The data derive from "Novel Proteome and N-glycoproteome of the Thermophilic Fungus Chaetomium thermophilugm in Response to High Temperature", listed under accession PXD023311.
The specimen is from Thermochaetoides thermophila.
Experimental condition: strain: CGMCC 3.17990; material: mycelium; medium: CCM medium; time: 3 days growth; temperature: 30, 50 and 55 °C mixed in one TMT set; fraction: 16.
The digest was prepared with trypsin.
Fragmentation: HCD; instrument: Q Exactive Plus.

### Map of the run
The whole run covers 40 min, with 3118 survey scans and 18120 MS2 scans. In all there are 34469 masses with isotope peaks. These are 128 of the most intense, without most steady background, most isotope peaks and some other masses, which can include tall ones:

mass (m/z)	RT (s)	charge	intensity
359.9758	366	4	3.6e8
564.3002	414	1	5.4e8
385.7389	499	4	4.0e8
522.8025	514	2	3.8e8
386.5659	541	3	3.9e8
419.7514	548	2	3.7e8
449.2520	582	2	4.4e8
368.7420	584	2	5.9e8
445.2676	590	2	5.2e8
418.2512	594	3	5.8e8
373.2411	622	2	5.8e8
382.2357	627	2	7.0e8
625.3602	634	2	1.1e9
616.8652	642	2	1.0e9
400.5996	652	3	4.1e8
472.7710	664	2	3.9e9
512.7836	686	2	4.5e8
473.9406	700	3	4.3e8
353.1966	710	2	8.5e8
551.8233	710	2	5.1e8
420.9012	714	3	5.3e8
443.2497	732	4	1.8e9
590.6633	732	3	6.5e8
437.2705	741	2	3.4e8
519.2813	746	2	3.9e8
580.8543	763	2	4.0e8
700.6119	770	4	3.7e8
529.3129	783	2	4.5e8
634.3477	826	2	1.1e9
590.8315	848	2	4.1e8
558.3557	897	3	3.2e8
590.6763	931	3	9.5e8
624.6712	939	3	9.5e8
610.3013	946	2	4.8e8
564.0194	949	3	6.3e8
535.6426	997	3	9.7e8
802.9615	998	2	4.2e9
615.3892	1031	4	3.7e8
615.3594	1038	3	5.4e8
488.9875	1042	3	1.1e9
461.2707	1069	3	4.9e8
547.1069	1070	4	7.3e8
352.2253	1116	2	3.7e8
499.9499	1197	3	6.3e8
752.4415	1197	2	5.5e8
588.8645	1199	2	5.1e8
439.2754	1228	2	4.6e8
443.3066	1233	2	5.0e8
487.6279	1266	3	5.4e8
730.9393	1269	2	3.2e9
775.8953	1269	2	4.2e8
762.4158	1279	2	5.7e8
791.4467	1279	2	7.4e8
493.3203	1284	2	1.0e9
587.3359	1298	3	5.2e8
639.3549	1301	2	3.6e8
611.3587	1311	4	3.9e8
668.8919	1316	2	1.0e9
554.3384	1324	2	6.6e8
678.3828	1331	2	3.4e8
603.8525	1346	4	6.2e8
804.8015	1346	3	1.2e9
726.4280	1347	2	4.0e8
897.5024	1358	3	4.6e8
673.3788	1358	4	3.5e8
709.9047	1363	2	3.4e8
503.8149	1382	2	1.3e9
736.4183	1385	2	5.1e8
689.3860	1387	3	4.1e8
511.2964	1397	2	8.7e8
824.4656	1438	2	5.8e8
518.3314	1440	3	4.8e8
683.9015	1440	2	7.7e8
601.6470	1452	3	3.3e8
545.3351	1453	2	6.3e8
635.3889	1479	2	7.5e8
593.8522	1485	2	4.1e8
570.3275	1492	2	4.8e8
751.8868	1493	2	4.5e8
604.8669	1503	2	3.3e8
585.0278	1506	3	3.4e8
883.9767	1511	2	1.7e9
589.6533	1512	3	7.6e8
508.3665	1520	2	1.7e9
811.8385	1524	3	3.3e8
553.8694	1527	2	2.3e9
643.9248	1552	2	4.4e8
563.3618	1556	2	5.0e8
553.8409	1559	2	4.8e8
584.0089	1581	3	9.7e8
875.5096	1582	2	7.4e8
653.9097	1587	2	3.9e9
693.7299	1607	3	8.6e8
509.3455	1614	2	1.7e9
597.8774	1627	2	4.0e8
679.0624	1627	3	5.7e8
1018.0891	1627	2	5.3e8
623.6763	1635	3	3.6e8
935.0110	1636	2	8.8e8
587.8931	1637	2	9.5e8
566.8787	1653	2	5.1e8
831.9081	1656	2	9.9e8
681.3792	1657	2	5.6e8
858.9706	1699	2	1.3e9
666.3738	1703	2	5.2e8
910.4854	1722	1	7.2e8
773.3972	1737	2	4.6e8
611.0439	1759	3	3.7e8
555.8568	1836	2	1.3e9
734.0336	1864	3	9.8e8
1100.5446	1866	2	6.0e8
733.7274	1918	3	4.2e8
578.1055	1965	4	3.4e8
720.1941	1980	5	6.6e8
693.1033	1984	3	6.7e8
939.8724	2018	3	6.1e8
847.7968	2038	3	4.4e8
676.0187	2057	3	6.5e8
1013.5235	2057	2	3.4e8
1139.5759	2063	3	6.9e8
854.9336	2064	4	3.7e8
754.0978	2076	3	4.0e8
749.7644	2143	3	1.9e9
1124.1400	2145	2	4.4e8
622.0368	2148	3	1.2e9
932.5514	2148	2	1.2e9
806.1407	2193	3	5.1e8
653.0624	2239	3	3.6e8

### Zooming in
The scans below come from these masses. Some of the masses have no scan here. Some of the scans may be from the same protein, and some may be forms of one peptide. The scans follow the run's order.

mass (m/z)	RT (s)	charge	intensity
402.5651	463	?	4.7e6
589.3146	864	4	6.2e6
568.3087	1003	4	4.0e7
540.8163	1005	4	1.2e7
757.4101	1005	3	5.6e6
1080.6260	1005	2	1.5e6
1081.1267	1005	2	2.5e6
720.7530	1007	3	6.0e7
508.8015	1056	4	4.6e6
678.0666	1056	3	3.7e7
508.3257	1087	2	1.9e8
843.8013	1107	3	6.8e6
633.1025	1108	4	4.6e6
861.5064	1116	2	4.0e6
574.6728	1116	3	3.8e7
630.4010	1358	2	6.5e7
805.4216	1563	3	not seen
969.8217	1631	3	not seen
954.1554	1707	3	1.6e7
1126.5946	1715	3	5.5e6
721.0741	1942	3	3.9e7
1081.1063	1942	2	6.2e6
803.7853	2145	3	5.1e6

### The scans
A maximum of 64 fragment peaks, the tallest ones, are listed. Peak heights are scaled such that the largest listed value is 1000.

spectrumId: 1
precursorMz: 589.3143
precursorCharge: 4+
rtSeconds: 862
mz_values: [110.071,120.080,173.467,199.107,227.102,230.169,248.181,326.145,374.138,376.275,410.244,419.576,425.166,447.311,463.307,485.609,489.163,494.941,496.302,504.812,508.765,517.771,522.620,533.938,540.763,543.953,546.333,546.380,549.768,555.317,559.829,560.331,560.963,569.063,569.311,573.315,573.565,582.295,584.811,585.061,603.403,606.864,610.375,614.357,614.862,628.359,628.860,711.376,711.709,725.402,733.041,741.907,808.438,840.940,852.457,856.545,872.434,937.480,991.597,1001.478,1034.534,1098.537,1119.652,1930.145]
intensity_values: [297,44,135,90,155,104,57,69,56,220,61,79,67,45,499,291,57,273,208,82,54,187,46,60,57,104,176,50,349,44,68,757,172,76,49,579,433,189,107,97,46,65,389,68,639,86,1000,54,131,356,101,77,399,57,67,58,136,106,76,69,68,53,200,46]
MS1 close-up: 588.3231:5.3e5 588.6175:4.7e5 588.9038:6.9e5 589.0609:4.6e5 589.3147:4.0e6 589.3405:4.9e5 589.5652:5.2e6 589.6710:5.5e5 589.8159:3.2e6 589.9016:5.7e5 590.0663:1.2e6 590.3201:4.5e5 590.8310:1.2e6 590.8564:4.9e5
Assignments: imm H (110.07), imm F (120.08), int. PE-CO (199.11), int. PE (227.10), cleaved tag (230.17), int. PEM[Oxidation] (374.14), y1 (376.28), b6+++ (419.58), y2 (463.31), int. PEM[Oxidation]D (489.16), b8+++ (494.94), b4++ (496.30), y7-CH4SO++ (517.77), y7-H2O++ (540.76), b9+++ (543.95), y7++ (549.77), b5++ (560.33), precursor-CH4SO++++ (573.32), precursor-CH4SO++++ M+1 (573.57), b10+++ (582.30), precursor-H2O++++ (584.81), precursor-NH3++++ (585.06), y3 (610.38), b6++ (628.86), y4 (725.40), b8++ (741.91), y5-CH4SO (808.44), y5 (872.43), y6-CH4SO (937.48), b4 (991.60), y6 (1001.48), y7-CH4SO (1034.53), y7 (1098.54), b5 (1119.65)
Putative peptide: [TMT6plex]-K[TMT6plex]FQEQHPEM[Oxidation]DFSK[TMT6plex]
P(correct): 0.99
From: Nuclear movement protein nudC (CTHT_0060780, G0SF47, Chaetomium thermophilum)

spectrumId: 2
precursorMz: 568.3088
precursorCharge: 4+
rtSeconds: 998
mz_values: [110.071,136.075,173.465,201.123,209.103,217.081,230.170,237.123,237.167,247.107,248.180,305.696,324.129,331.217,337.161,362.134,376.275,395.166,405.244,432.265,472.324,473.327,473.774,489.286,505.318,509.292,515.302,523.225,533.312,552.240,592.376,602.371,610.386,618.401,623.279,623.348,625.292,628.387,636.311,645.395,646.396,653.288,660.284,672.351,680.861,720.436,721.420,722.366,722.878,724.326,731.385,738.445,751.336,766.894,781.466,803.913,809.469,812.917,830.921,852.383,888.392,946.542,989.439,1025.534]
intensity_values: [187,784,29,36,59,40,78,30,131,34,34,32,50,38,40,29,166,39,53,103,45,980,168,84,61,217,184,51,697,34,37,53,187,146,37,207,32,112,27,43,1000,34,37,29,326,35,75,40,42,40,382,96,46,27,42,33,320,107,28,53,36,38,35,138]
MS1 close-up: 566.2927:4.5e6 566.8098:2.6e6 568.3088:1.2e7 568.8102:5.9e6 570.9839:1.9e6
Assignments: imm H (110.07), imm Y (136.08), int. AH (209.10), int. TD (217.08), cleaved tag (230.17), y2++ (237.17), y3++ (305.70), int. DAH (324.13), b1 (331.22), int. HAQ (337.16), y1 (376.28), int. DAHA (395.17), y5++ (405.24), b2 (432.27), y2 (473.33), y6++ (473.77), a3 (505.32), y7++ (509.29), b3-H2O (515.30), b3 (533.31), y3-H2O (592.38), y3 (610.39), a4 (618.40), y9++ (623.35), b4-H2O (628.39), b4 (646.40), y10-NH3++ (672.35), y10++ (680.86), y4-H2O (720.44), y4-NH3 (721.42), b11-H2O++ (722.37), y11-NH3++ (722.88), y4 (738.45), b12++ (766.89), y12-H2O++ (803.91), y12++ (812.92), b13++ (830.92), y6 (946.54), b7 (1025.53)
Putative peptide: [TMT6plex]-TTTLYTDIDAHAQHPK[TMT6plex]
P(correct): 0.99
From: Acetyl-CoA hydrolase (CTHT_0015140, G0S1X1, Chaetomium thermophilum)

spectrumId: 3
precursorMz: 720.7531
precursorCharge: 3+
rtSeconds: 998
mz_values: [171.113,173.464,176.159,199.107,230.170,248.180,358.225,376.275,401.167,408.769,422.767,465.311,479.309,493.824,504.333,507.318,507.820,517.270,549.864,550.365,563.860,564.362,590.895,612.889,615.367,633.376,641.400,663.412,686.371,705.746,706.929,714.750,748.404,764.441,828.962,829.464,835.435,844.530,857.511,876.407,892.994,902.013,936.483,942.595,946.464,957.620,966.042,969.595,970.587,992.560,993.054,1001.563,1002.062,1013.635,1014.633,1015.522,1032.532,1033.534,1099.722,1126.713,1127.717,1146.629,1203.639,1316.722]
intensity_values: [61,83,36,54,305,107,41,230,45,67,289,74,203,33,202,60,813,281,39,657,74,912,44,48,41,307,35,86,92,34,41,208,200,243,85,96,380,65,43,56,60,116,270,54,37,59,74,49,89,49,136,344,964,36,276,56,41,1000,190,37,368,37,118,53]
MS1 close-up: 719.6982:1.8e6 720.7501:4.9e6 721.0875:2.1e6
Assignments: int. LG (171.11), int. PT (199.11), cleaved tag (230.17), b1 (358.23), y1 (376.28), int. PTSD (401.17), b3++ (422.77), b4++ (479.31), y2 (504.33), b5++ (507.82), y7++ (517.27), b6++ (564.36), b7++ (612.89), y3-H2O (615.37), y3 (633.38), b8++ (663.41), b9++ (706.93), precursor-H2O+++ (714.75), y4 (748.40), b10++ (764.44), b11++ (828.96), b11++ M+1 (829.46), y5 (835.44), b3 (844.53), b12++ (892.99), y12++ (902.01), y6 (936.48), b4 (957.62), b5 (1014.63), y7-H2O (1015.52), y7 (1033.53), a6 (1099.72), b6 (1127.72), y9 (1203.64), y10 (1316.72)
Putative peptide: [TMT6plex]-QK[TMT6plex]ELGLPTSDEQK[TMT6plex]
P(correct): 0.99
From: Nuclear movement protein nudC (CTHT_0060780, G0SF47, Chaetomium thermophilum)

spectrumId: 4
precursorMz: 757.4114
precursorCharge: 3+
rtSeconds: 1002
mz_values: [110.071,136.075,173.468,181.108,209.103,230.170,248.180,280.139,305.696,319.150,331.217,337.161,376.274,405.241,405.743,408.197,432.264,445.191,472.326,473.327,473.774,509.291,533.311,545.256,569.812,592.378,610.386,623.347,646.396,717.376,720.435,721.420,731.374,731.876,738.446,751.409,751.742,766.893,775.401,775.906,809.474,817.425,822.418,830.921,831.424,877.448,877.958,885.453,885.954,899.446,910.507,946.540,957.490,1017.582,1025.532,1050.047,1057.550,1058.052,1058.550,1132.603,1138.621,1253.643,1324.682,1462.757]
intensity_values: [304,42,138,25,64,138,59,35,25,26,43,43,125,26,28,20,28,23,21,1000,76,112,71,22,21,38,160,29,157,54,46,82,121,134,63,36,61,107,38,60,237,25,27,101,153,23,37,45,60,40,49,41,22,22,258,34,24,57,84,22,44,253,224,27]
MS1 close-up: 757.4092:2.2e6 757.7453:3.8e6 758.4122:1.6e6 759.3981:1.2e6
Same neutral mass as scan 2, at another charge and at about the same time. The peaks in common include that scan's y3, y3++, y4, y5++, y6, y6++, y7++ and y9++.
Assignments: imm H (110.07), imm Y (136.08), int. AH-CO (181.11), int. AH (209.10), cleaved tag (230.17), int. AHA (280.14), y3++ (305.70), b1 (331.22), int. HAQ (337.16), y1 (376.27), y5++ (405.24), int. AHAQ (408.20), b2 (432.26), int. TDID (445.19), y2 (473.33), y6++ (473.77), y7++ (509.29), b3 (533.31), y3-H2O (592.38), y3 (610.39), y9++ (623.35), b4 (646.40), y4-H2O (720.44), y4-NH3 (721.42), b11++ (731.37), b11++ M+1 (731.88), y4 (738.45), precursor-H2O+++ (751.41), precursor-H2O+++ M+1 (751.74), b12++ (766.89), b13++ (830.92), b13++ M+1 (831.42), b14++ (899.45), b6 (910.51), y6 (946.54), y7 (1017.58), b7 (1025.53), y8 (1132.60), b8 (1138.62), b9 (1253.64), b10 (1324.68)
Putative peptide: [TMT6plex]-TTTLYTDIDAHAQHPK[TMT6plex]
P(correct): 0.99
From: Acetyl-CoA hydrolase (CTHT_0015140, G0S1X1, Chaetomium thermophilum)

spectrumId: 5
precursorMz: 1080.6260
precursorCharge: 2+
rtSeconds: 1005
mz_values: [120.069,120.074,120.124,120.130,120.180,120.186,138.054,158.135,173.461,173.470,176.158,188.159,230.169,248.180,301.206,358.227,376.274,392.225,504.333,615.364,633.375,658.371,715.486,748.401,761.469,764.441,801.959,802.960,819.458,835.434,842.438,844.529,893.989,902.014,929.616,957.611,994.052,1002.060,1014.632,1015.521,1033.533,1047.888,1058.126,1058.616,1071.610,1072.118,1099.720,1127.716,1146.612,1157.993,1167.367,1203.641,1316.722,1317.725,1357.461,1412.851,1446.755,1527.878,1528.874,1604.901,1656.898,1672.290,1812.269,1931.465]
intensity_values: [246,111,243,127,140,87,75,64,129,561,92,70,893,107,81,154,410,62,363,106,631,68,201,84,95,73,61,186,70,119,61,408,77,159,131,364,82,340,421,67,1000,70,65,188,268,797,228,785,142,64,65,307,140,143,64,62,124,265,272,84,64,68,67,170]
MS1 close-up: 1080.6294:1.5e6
Same neutral mass as scan 3, in a different charge state and at about the same time. Shared peaks include that scan's y2, y3, y4, y5, y7, y9, y10 and y12++.
Assignments: cleaved tag (230.17), b1 (358.23), y1 (376.27), y2 (504.33), y3-H2O (615.36), y3 (633.38), b2 (715.49), y4 (748.40), b10++ (764.44), y5 (835.43), b3 (844.53), y12++ (902.01), a4 (929.62), b4 (957.61), b5 (1014.63), y7-H2O (1015.52), y7 (1033.53), precursor-H2O++ (1071.61), precursor-NH3++ (1072.12), a6 (1099.72), b6 (1127.72), y8 (1146.61), y9 (1203.64), y10 (1316.72), y10 M+1 (1317.73), b9 (1412.85), b10 (1527.88), b10 M+1 (1528.87)
Putative peptide: [TMT6plex]-QK[TMT6plex]ELGLPTSDEQK[TMT6plex]
P(correct): 0.99
From: Nuclear movement protein nudC (CTHT_0060780, G0SF47, Chaetomium thermophilum)

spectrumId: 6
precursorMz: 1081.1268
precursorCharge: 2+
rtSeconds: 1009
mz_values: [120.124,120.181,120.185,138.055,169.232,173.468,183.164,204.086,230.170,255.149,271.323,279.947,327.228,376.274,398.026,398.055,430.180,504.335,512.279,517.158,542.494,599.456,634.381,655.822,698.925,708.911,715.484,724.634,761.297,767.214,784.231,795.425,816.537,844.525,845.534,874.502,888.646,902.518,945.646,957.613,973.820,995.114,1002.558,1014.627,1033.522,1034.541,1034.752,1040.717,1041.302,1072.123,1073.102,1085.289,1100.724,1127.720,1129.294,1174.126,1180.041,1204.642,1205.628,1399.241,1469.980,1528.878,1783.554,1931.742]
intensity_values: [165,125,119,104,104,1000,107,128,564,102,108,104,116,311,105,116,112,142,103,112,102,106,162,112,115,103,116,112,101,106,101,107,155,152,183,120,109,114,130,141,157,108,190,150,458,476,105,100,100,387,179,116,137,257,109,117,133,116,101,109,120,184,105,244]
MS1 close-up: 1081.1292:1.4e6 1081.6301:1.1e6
Assignments: cleaved tag (230.17), y1 (376.27), y2 (504.34), b2 (715.48), a3 (816.54), b3 (844.53), b3 M+1 (845.53), b4 (957.61), b5 (1014.63), y7 (1033.52), precursor-NH3++ (1072.12), b6 (1127.72)
Putative peptide: [TMT6plex]-QK[TMT6plex]ELGLPTSDEQK[TMT6plex] as its M+1 isotope
P(correct): 0.99
From: Nuclear movement protein nudC (CTHT_0060780, G0SF47, Chaetomium thermophilum)

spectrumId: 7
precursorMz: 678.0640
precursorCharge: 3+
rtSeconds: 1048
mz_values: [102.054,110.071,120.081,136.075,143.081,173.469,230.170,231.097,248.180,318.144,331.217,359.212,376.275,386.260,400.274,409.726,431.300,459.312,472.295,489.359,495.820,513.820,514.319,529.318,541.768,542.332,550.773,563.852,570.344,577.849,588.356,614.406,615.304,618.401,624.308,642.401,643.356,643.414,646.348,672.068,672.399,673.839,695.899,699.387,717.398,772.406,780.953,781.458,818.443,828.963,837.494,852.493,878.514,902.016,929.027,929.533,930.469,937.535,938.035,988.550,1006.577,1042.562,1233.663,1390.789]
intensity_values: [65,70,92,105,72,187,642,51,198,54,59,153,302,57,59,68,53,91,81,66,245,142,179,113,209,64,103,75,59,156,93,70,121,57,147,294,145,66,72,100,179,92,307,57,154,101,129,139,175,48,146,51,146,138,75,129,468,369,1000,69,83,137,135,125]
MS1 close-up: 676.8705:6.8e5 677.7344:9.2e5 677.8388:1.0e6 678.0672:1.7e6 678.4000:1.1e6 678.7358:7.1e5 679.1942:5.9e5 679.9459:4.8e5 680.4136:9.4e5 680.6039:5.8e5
Assignments: imm E (102.05), cleaved tag (230.17), a1 (331.22), b1 (359.21), y1 (376.28), y3++ (431.30), b2 (472.30), y4++ (495.82), b3 (529.32), a4 (614.41), b4 (642.40), precursor-H2O+++ (672.07), precursor-H2O+++ M+1 (672.40), y8++ (695.90), y10++ (780.95), y10++ M+1 (781.46), b11++ (828.96), y11++ (837.49), b8 (1042.56), y8 (1390.79)
Putative peptide: [TMT6plex]-ELGLPTSDEQK[TMT6plex]K[TMT6plex]
P(correct): 0.99
From: Nuclear movement protein nudC (CTHT_0060780, G0SF47, Chaetomium thermophilum)

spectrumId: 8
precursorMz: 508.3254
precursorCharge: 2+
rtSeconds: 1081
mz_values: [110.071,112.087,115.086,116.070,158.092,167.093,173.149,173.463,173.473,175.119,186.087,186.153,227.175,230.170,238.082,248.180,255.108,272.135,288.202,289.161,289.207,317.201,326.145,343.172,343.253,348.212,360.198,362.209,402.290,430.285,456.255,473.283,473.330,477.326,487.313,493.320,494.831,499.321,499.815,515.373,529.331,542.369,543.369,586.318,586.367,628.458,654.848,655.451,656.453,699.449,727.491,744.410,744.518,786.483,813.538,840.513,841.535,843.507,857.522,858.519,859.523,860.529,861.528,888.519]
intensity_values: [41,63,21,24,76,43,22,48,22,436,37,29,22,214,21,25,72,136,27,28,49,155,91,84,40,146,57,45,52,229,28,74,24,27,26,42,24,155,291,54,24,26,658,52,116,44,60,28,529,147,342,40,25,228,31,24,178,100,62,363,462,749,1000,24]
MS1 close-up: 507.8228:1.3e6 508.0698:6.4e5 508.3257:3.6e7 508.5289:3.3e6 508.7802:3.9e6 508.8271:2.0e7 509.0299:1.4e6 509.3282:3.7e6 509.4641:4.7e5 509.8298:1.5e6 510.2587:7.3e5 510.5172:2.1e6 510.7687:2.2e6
Assignments: imm R-NH3 (112.09), y1-NH3 (158.09), y1 (175.12), int. AN (186.09), int. LL (227.18), cleaved tag (230.17), y2-NH3 (272.14), y2 (289.16), a1 (289.21), b1 (317.20), y3-NH3 (343.17), y3 (360.20), a2 (402.29), b2 (430.29), y4-NH3 (456.26), y4 (473.28), precursor-H2O++ (499.32), precursor-NH3++ (499.82), a3 (515.37), b3 (543.37), y5 (586.37), a4 (628.46), b4 (656.45), y6 (699.45), b5 (727.49), a6 (813.54), b6 (841.54)
Putative peptide: [TMT6plex]-SLLIANR
P(correct): 0.99
From: Acetyl-CoA hydrolase (CTHT_0015140, G0S1X1, Chaetomium thermophilum)

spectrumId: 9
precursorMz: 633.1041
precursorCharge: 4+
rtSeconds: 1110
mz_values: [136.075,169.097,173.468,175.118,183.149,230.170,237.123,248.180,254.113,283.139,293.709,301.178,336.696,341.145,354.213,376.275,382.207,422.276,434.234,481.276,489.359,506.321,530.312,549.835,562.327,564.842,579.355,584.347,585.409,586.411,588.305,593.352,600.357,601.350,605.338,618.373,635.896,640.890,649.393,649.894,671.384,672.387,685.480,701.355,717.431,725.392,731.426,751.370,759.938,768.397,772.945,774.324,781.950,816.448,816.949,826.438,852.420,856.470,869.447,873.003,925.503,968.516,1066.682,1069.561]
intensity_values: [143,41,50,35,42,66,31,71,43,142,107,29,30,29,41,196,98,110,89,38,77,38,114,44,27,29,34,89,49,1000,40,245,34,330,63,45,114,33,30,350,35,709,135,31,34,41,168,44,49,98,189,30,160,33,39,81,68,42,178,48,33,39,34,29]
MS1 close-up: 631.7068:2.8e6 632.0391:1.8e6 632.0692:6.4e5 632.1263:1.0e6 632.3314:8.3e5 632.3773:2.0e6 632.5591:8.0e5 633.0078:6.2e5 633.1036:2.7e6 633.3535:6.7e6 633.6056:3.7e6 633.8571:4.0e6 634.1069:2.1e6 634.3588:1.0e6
Assignments: int. AP (169.10), cleaved tag (230.17), int. PAN (283.14), y3++ (293.71), y1 (376.28), int. PANV (382.21), int. PANVV (481.28), y2 (489.36), b4 (530.31), y3 (586.41), b5 (601.35), b6 (672.39), y4 (685.48), b8 (856.47), y8 (1066.68)
Putative peptide: [TMT6plex]-ASAAAAPSSSSSSTAPANVVPIK[TMT6plex]
P(correct): 0.90
From: Acetyl-CoA hydrolase (CTHT_0015140, G0S1X1, Chaetomium thermophilum)

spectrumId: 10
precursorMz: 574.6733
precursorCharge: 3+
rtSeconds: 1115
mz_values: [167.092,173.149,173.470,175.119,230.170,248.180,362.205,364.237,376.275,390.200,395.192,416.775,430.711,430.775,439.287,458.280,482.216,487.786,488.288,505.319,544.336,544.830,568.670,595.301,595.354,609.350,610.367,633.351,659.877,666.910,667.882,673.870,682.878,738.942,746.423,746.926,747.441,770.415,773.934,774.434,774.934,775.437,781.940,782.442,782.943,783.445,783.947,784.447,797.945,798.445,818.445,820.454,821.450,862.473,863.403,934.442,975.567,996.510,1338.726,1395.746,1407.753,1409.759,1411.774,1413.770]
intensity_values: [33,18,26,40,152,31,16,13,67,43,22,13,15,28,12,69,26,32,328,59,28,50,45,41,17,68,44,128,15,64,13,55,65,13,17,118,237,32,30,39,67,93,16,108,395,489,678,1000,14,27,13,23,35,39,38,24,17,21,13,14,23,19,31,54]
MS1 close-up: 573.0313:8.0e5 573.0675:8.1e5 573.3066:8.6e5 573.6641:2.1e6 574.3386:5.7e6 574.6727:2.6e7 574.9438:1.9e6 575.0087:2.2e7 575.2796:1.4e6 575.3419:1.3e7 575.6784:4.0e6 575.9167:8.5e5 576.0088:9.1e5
Assignments: cleaved tag (230.17), a1 (362.21), y1 (376.28), b1 (390.20), b3++ (430.78), b4++ (488.29), y2 (505.32), b5++ (544.83), precursor-H2O+++ (568.67), b6++ (609.35), y6++ (610.37), y7++ (666.91), b7++ (673.87), y4 (747.44), y5 (862.47), b4 (975.57)
Putative peptide: [TMT6plex]-C[Carbamidomethyl]LK[TMT6plex]DLEEK[TMT6plex]
P(correct): 0.99
From: 40S ribosomal protein S25 (CTHT_0015340, G0S1Y9, Chaetomium thermophilum)

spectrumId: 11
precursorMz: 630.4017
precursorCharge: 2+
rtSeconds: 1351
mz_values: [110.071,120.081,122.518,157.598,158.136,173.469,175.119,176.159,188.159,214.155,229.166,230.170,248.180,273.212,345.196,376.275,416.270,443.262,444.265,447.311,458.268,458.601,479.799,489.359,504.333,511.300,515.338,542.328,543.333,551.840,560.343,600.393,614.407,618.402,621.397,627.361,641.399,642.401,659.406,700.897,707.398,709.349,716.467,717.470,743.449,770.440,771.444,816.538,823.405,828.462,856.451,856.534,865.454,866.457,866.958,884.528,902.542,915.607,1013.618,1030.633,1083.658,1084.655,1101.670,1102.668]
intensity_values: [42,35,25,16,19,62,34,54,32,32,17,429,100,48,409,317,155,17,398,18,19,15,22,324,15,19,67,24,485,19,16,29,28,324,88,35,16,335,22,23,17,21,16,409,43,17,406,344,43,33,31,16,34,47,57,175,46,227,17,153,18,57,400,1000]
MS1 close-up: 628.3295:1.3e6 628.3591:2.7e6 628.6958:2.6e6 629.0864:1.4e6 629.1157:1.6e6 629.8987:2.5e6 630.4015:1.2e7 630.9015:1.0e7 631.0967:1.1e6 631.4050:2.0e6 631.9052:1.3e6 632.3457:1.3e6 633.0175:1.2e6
Assignments: cleaved tag (230.17), b1 (345.20), y1 (376.28), a2 (416.27), b2 (444.27), y2 (489.36), a3 (515.34), b3 (543.33), y3-H2O (600.39), a4 (614.41), y3 (618.40), precursor-H2O++ (621.40), b4 (642.40), y4 (717.47), a5 (743.45), b5 (771.44), y5 (816.54), a6 (856.53), b6 (884.53), y6 (915.61)
Putative peptide: [TMT6plex]-DVVVELK[TMT6plex]
P(correct): 0.99
From: Nuclear movement protein nudC (CTHT_0060780, G0SF47, Chaetomium thermophilum)

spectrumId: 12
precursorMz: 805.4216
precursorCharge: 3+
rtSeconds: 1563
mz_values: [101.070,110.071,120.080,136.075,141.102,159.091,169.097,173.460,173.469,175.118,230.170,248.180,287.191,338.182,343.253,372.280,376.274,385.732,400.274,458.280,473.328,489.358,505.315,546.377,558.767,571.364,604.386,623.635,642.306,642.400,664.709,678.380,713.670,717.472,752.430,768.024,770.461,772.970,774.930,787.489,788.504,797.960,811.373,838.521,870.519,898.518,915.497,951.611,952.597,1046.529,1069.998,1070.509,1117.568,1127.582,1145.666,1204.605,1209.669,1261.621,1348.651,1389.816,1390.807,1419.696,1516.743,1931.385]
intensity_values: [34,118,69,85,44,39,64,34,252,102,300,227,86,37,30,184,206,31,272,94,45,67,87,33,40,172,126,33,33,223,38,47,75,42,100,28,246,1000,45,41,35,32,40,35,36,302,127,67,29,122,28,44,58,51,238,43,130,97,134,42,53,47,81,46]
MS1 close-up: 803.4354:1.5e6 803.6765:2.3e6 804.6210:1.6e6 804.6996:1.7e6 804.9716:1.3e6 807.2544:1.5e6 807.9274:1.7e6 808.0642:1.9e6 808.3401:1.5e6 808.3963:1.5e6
Assignments: imm Q (101.07), imm Y (136.08), y1 (175.12), cleaved tag (230.17), y2 (338.18), b2 (458.28), b3 (571.36), b4 (642.40), y6 (752.43), b5 (770.46), a6 (870.52), b6 (898.52), y7 (915.50), y8 (1046.53), y9 (1117.57), y10 (1204.61), y11 (1261.62), y12 (1348.65), y13 (1419.70), y14 (1516.74)
Putative peptide: [TMT6plex]-VEIAQQPASGSAMYTVTIYR
P(correct): 0.99
From: Acetyl-CoA hydrolase (CTHT_0015140, G0S1X1, Chaetomium thermophilum)

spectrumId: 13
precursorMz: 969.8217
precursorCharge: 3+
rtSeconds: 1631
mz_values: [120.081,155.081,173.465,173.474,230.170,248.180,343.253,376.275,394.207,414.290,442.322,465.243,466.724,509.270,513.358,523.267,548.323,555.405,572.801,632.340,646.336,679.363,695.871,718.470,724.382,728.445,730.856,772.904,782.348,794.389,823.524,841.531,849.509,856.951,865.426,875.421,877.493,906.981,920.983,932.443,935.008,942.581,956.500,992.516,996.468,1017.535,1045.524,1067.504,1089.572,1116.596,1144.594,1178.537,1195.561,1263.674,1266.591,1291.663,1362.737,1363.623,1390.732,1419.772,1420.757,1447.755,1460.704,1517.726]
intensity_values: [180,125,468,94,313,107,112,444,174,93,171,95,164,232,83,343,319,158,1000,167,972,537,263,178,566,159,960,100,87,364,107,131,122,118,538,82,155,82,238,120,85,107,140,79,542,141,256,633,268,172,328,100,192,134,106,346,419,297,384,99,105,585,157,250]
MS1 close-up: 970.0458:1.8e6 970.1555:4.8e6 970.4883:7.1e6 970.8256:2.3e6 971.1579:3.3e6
Assignments: imm F (120.08), int. GP (155.08), cleaved tag (230.17), y1 (376.28), int. PPAQ (394.21), int. PPAQA (465.24), b6++ (466.72), b7++ (523.27), y3 (548.32), b8++ (572.80), b9++ (646.34), y4 (679.36), b10++ (695.87), b11++ (724.38), y12++ (730.86), b12++ (772.90), y5 (794.39), b14++ (856.95), y6 (865.43), b5 (875.42), b15++ (920.98), b6 (932.44), b16++ (956.50), y7 (996.47), a7 (1017.54), b7 (1045.52), y8 (1067.50), a8 (1116.60), b8 (1144.59), y9-NH3 (1178.54), y9 (1195.56), a9 (1263.67), y10 (1266.59), b9 (1291.66), a10 (1362.74), b10 (1390.73), b11 (1447.76), y12 (1460.70), y13 (1517.73)
Putative peptide: [TMT6plex]-RC[Carbamidomethyl]EEAGIVFVGPPAQAMADMGDK[TMT6plex]
P(correct): 0.99
From: Acetyl-CoA hydrolase (CTHT_0015140, G0S1X1, Chaetomium thermophilum)

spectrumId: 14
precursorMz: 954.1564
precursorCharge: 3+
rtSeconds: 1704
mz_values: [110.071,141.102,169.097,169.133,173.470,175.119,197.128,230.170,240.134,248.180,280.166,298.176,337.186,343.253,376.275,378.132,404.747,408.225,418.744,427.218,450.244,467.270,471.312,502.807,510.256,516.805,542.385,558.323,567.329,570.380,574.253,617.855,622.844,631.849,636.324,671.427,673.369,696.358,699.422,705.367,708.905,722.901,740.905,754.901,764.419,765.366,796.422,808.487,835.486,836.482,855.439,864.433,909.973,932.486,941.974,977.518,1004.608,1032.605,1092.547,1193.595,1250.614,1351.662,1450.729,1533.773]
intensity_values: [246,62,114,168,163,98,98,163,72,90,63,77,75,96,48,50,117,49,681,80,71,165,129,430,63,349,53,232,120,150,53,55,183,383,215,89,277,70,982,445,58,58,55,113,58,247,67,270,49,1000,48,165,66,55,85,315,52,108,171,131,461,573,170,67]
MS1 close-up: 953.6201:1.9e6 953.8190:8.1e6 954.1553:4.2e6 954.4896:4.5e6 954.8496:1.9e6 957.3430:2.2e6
Assignments: imm H (110.07), int. PV-CO (169.13), y1 (175.12), int. PV (197.13), cleaved tag (230.17), int. PVT-H2O (280.17), int. PVT (298.18), b1 (343.25), int. TEM[Oxidation] (378.13), b5++ (418.74), int. PVTE (427.22), y3 (450.24), b6++ (467.27), b2 (471.31), b7++ (516.81), a3 (542.39), b8-H2O++ (558.32), b8++ (567.33), b3 (570.38), int. PVTEM[Oxidation] (574.25), b9-H2O++ (622.84), b9++ (631.85), y4 (636.32), a4 (671.43), b10-H2O++ (696.36), b4 (699.42), b10++ (705.37), b11++ (754.90), y5 (765.37), b12-H2O++ (796.42), a5 (808.49), b5 (836.48), y6 (864.43), precursor-CH4SO+++ (932.49), b15++ (941.97), y7 (977.52), a7 (1004.61), b7 (1032.61), y8 (1092.55), y9 (1193.60), y10 (1250.61), y11 (1351.66), y12 (1450.73), y13-CH4SO (1533.77)
Putative peptide: [TMT6plex]-LQVEHPVTEM[Oxidation]VTGTDLVEWQFR as its M+1 isotope
P(correct): 0.99
From: Acetyl-CoA hydrolase (CTHT_0015140, G0S1X1, Chaetomium thermophilum)

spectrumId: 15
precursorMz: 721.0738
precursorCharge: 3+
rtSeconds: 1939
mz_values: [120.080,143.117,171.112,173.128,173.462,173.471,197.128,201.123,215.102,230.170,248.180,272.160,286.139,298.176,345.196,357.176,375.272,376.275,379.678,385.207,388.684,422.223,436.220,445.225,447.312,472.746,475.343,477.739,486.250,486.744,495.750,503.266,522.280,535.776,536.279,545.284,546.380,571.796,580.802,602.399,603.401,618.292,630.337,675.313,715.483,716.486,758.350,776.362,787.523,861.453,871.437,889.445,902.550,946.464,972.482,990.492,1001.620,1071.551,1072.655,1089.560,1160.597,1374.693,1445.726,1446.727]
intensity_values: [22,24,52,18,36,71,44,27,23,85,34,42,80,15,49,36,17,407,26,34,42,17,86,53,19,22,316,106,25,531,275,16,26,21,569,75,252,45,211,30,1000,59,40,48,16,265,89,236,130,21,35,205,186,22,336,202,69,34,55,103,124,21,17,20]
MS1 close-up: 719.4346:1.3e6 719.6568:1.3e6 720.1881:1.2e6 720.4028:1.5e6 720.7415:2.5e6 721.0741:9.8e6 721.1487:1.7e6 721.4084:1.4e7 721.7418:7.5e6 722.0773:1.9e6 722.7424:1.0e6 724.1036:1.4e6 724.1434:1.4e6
Assignments: int. VA-CO (143.12), int. VA (171.11), int. TV-CO (173.13), int. TV (201.12), int. VD (215.10), cleaved tag (230.17), int. GTL (272.16), int. AVD (286.14), int. AVDA (357.18), y1 (376.28), int. VAVD (385.21), y2 (475.34), y3 (546.38), y4 (603.40), y5 (716.49), b6-NH3 (758.35), y6 (787.52), b7-NH3 (871.44), y7 (902.55), b8-NH3 (972.48), y8 (1001.62), b9-NH3 (1071.55), y9 (1072.66)
Putative peptide: [TMT6plex]-NGTDGTLTVAVDAIGAVK[TMT6plex] as its M+1 isotope
P(correct): 0.90

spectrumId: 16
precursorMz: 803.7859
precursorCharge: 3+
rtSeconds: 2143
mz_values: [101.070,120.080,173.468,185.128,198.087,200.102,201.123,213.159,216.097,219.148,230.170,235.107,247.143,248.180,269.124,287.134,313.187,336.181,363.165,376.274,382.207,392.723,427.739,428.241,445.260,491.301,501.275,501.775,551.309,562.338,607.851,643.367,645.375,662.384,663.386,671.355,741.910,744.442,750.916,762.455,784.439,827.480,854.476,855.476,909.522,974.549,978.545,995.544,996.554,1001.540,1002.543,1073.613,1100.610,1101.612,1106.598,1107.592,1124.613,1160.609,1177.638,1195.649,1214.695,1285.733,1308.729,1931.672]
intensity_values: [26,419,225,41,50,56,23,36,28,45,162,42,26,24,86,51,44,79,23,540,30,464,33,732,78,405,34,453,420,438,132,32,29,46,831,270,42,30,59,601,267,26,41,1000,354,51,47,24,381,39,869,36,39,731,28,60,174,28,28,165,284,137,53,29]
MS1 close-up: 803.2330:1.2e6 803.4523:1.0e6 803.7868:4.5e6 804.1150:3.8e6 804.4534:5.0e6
Assignments: imm Q (101.07), imm F (120.08), int. LA (185.13), int. QS-H2O (198.09), int. AQ (200.10), int. VT (201.12), int. VI (213.16), int. QS (216.10), int. FV-CO (219.15), cleaved tag (230.17), int. SF (235.11), int. FV (247.14), int. AQS-H2O (269.12), int. AQS (287.13), int. IAQ (313.19), int. QSF (363.17), y1 (376.27), b2 (445.26), y2 (491.30), y3 (562.34), y4-H2O (645.38), y4 (663.39), b4 (671.36), y5-H2O (744.44), y5 (762.46), b5 (784.44), a6 (827.48), b6 (855.48), y6 (909.52), a7 (974.55), y7-H2O (978.55), y7 (996.55), b7 (1002.54), a8 (1073.61), b8 (1101.61), y8-H2O (1106.60), y8-NH3 (1107.59), y8 (1124.61), y9-H2O (1177.64), y9 (1195.65), b9 (1214.70), b10 (1285.73), y10 (1308.73)
Putative peptide: [TMT6plex]-TNPELAFVIAQSFVTADK[TMT6plex]
P(correct): 0.99
From: Galactokinase (CTHT_0031320, G0S4K4, Chaetomium thermophilum)

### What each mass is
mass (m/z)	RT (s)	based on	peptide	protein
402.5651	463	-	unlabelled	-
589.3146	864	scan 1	[TMT6plex]-K[TMT6plex]FQEQHPEM[Oxidation]DFSK[TMT6plex]	Nuclear movement protein nudC (G0SF47)
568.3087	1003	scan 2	[TMT6plex]-TTTLYTDIDAHAQHPK[TMT6plex]	Acetyl-CoA hydrolase (G0S1X1)
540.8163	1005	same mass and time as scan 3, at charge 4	[TMT6plex]-QK[TMT6plex]ELGLPTSDEQK[TMT6plex]	Nuclear movement protein nudC (G0SF47)
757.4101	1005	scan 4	[TMT6plex]-TTTLYTDIDAHAQHPK[TMT6plex]	Acetyl-CoA hydrolase (G0S1X1)
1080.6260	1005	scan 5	[TMT6plex]-QK[TMT6plex]ELGLPTSDEQK[TMT6plex]	Nuclear movement protein nudC (G0SF47)
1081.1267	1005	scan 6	[TMT6plex]-QK[TMT6plex]ELGLPTSDEQK[TMT6plex] as its M+1 isotope	Nuclear movement protein nudC (G0SF47)
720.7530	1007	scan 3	[TMT6plex]-QK[TMT6plex]ELGLPTSDEQK[TMT6plex]	Nuclear movement protein nudC (G0SF47)
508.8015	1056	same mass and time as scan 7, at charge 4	[TMT6plex]-ELGLPTSDEQK[TMT6plex]K[TMT6plex]	Nuclear movement protein nudC (G0SF47)
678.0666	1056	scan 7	[TMT6plex]-ELGLPTSDEQK[TMT6plex]K[TMT6plex]	Nuclear movement protein nudC (G0SF47)
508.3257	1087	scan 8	[TMT6plex]-SLLIANR	Acetyl-CoA hydrolase (G0S1X1)
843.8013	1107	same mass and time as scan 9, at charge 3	[TMT6plex]-ASAAAAPSSSSSSTAPANVVPIK[TMT6plex]	Acetyl-CoA hydrolase (G0S1X1)
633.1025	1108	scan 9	[TMT6plex]-ASAAAAPSSSSSSTAPANVVPIK[TMT6plex]	Acetyl-CoA hydrolase (G0S1X1)
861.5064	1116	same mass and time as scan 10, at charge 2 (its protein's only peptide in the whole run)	[TMT6plex]-C[Carbamidomethyl]LK[TMT6plex]DLEEK[TMT6plex]	40S ribosomal protein S25 (G0S1Y9) (rests on one peptide)
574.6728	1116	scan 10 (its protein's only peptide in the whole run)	[TMT6plex]-C[Carbamidomethyl]LK[TMT6plex]DLEEK[TMT6plex]	40S ribosomal protein S25 (G0S1Y9) (rests on one peptide)
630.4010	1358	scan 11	[TMT6plex]-DVVVELK[TMT6plex]	Nuclear movement protein nudC (G0SF47)
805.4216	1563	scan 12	[TMT6plex]-VEIAQQPASGSAMYTVTIYR	Acetyl-CoA hydrolase (G0S1X1)
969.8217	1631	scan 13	[TMT6plex]-RC[Carbamidomethyl]EEAGIVFVGPPAQAMADMGDK[TMT6plex]	Acetyl-CoA hydrolase (G0S1X1)
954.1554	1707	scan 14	[TMT6plex]-LQVEHPVTEM[Oxidation]VTGTDLVEWQFR as its M+1 isotope	Acetyl-CoA hydrolase (G0S1X1)
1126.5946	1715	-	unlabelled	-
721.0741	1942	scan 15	[TMT6plex]-NGTDGTLTVAVDAIGAVK[TMT6plex] as its M+1 isotope	-
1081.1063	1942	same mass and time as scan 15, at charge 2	[TMT6plex]-NGTDGTLTVAVDAIGAVK[TMT6plex] as its M+1 isotope	-
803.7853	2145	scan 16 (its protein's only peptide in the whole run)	[TMT6plex]-TNPELAFVIAQSFVTADK[TMT6plex]	Galactokinase (G0S4K4) (rests on one peptide)

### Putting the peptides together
- Scans 1, 3, 5, 6, 7 and 11: 4 peptides of Nuclear movement protein nudC (CTHT_0060780, G0SF47, Chaetomium thermophilum). These scans cover residues 73-79, 177-190 and 196-208 of its 212 residues.
- Scans 2, 4, 8, 9, 12, 13 and 14: 6 peptides of Acetyl-CoA hydrolase (CTHT_0015140, G0S1X1, Chaetomium thermophilum). These scans cover residues 673-702, 720-735, 784-806, 986-1007 and 1216-1235 of its 1587 residues.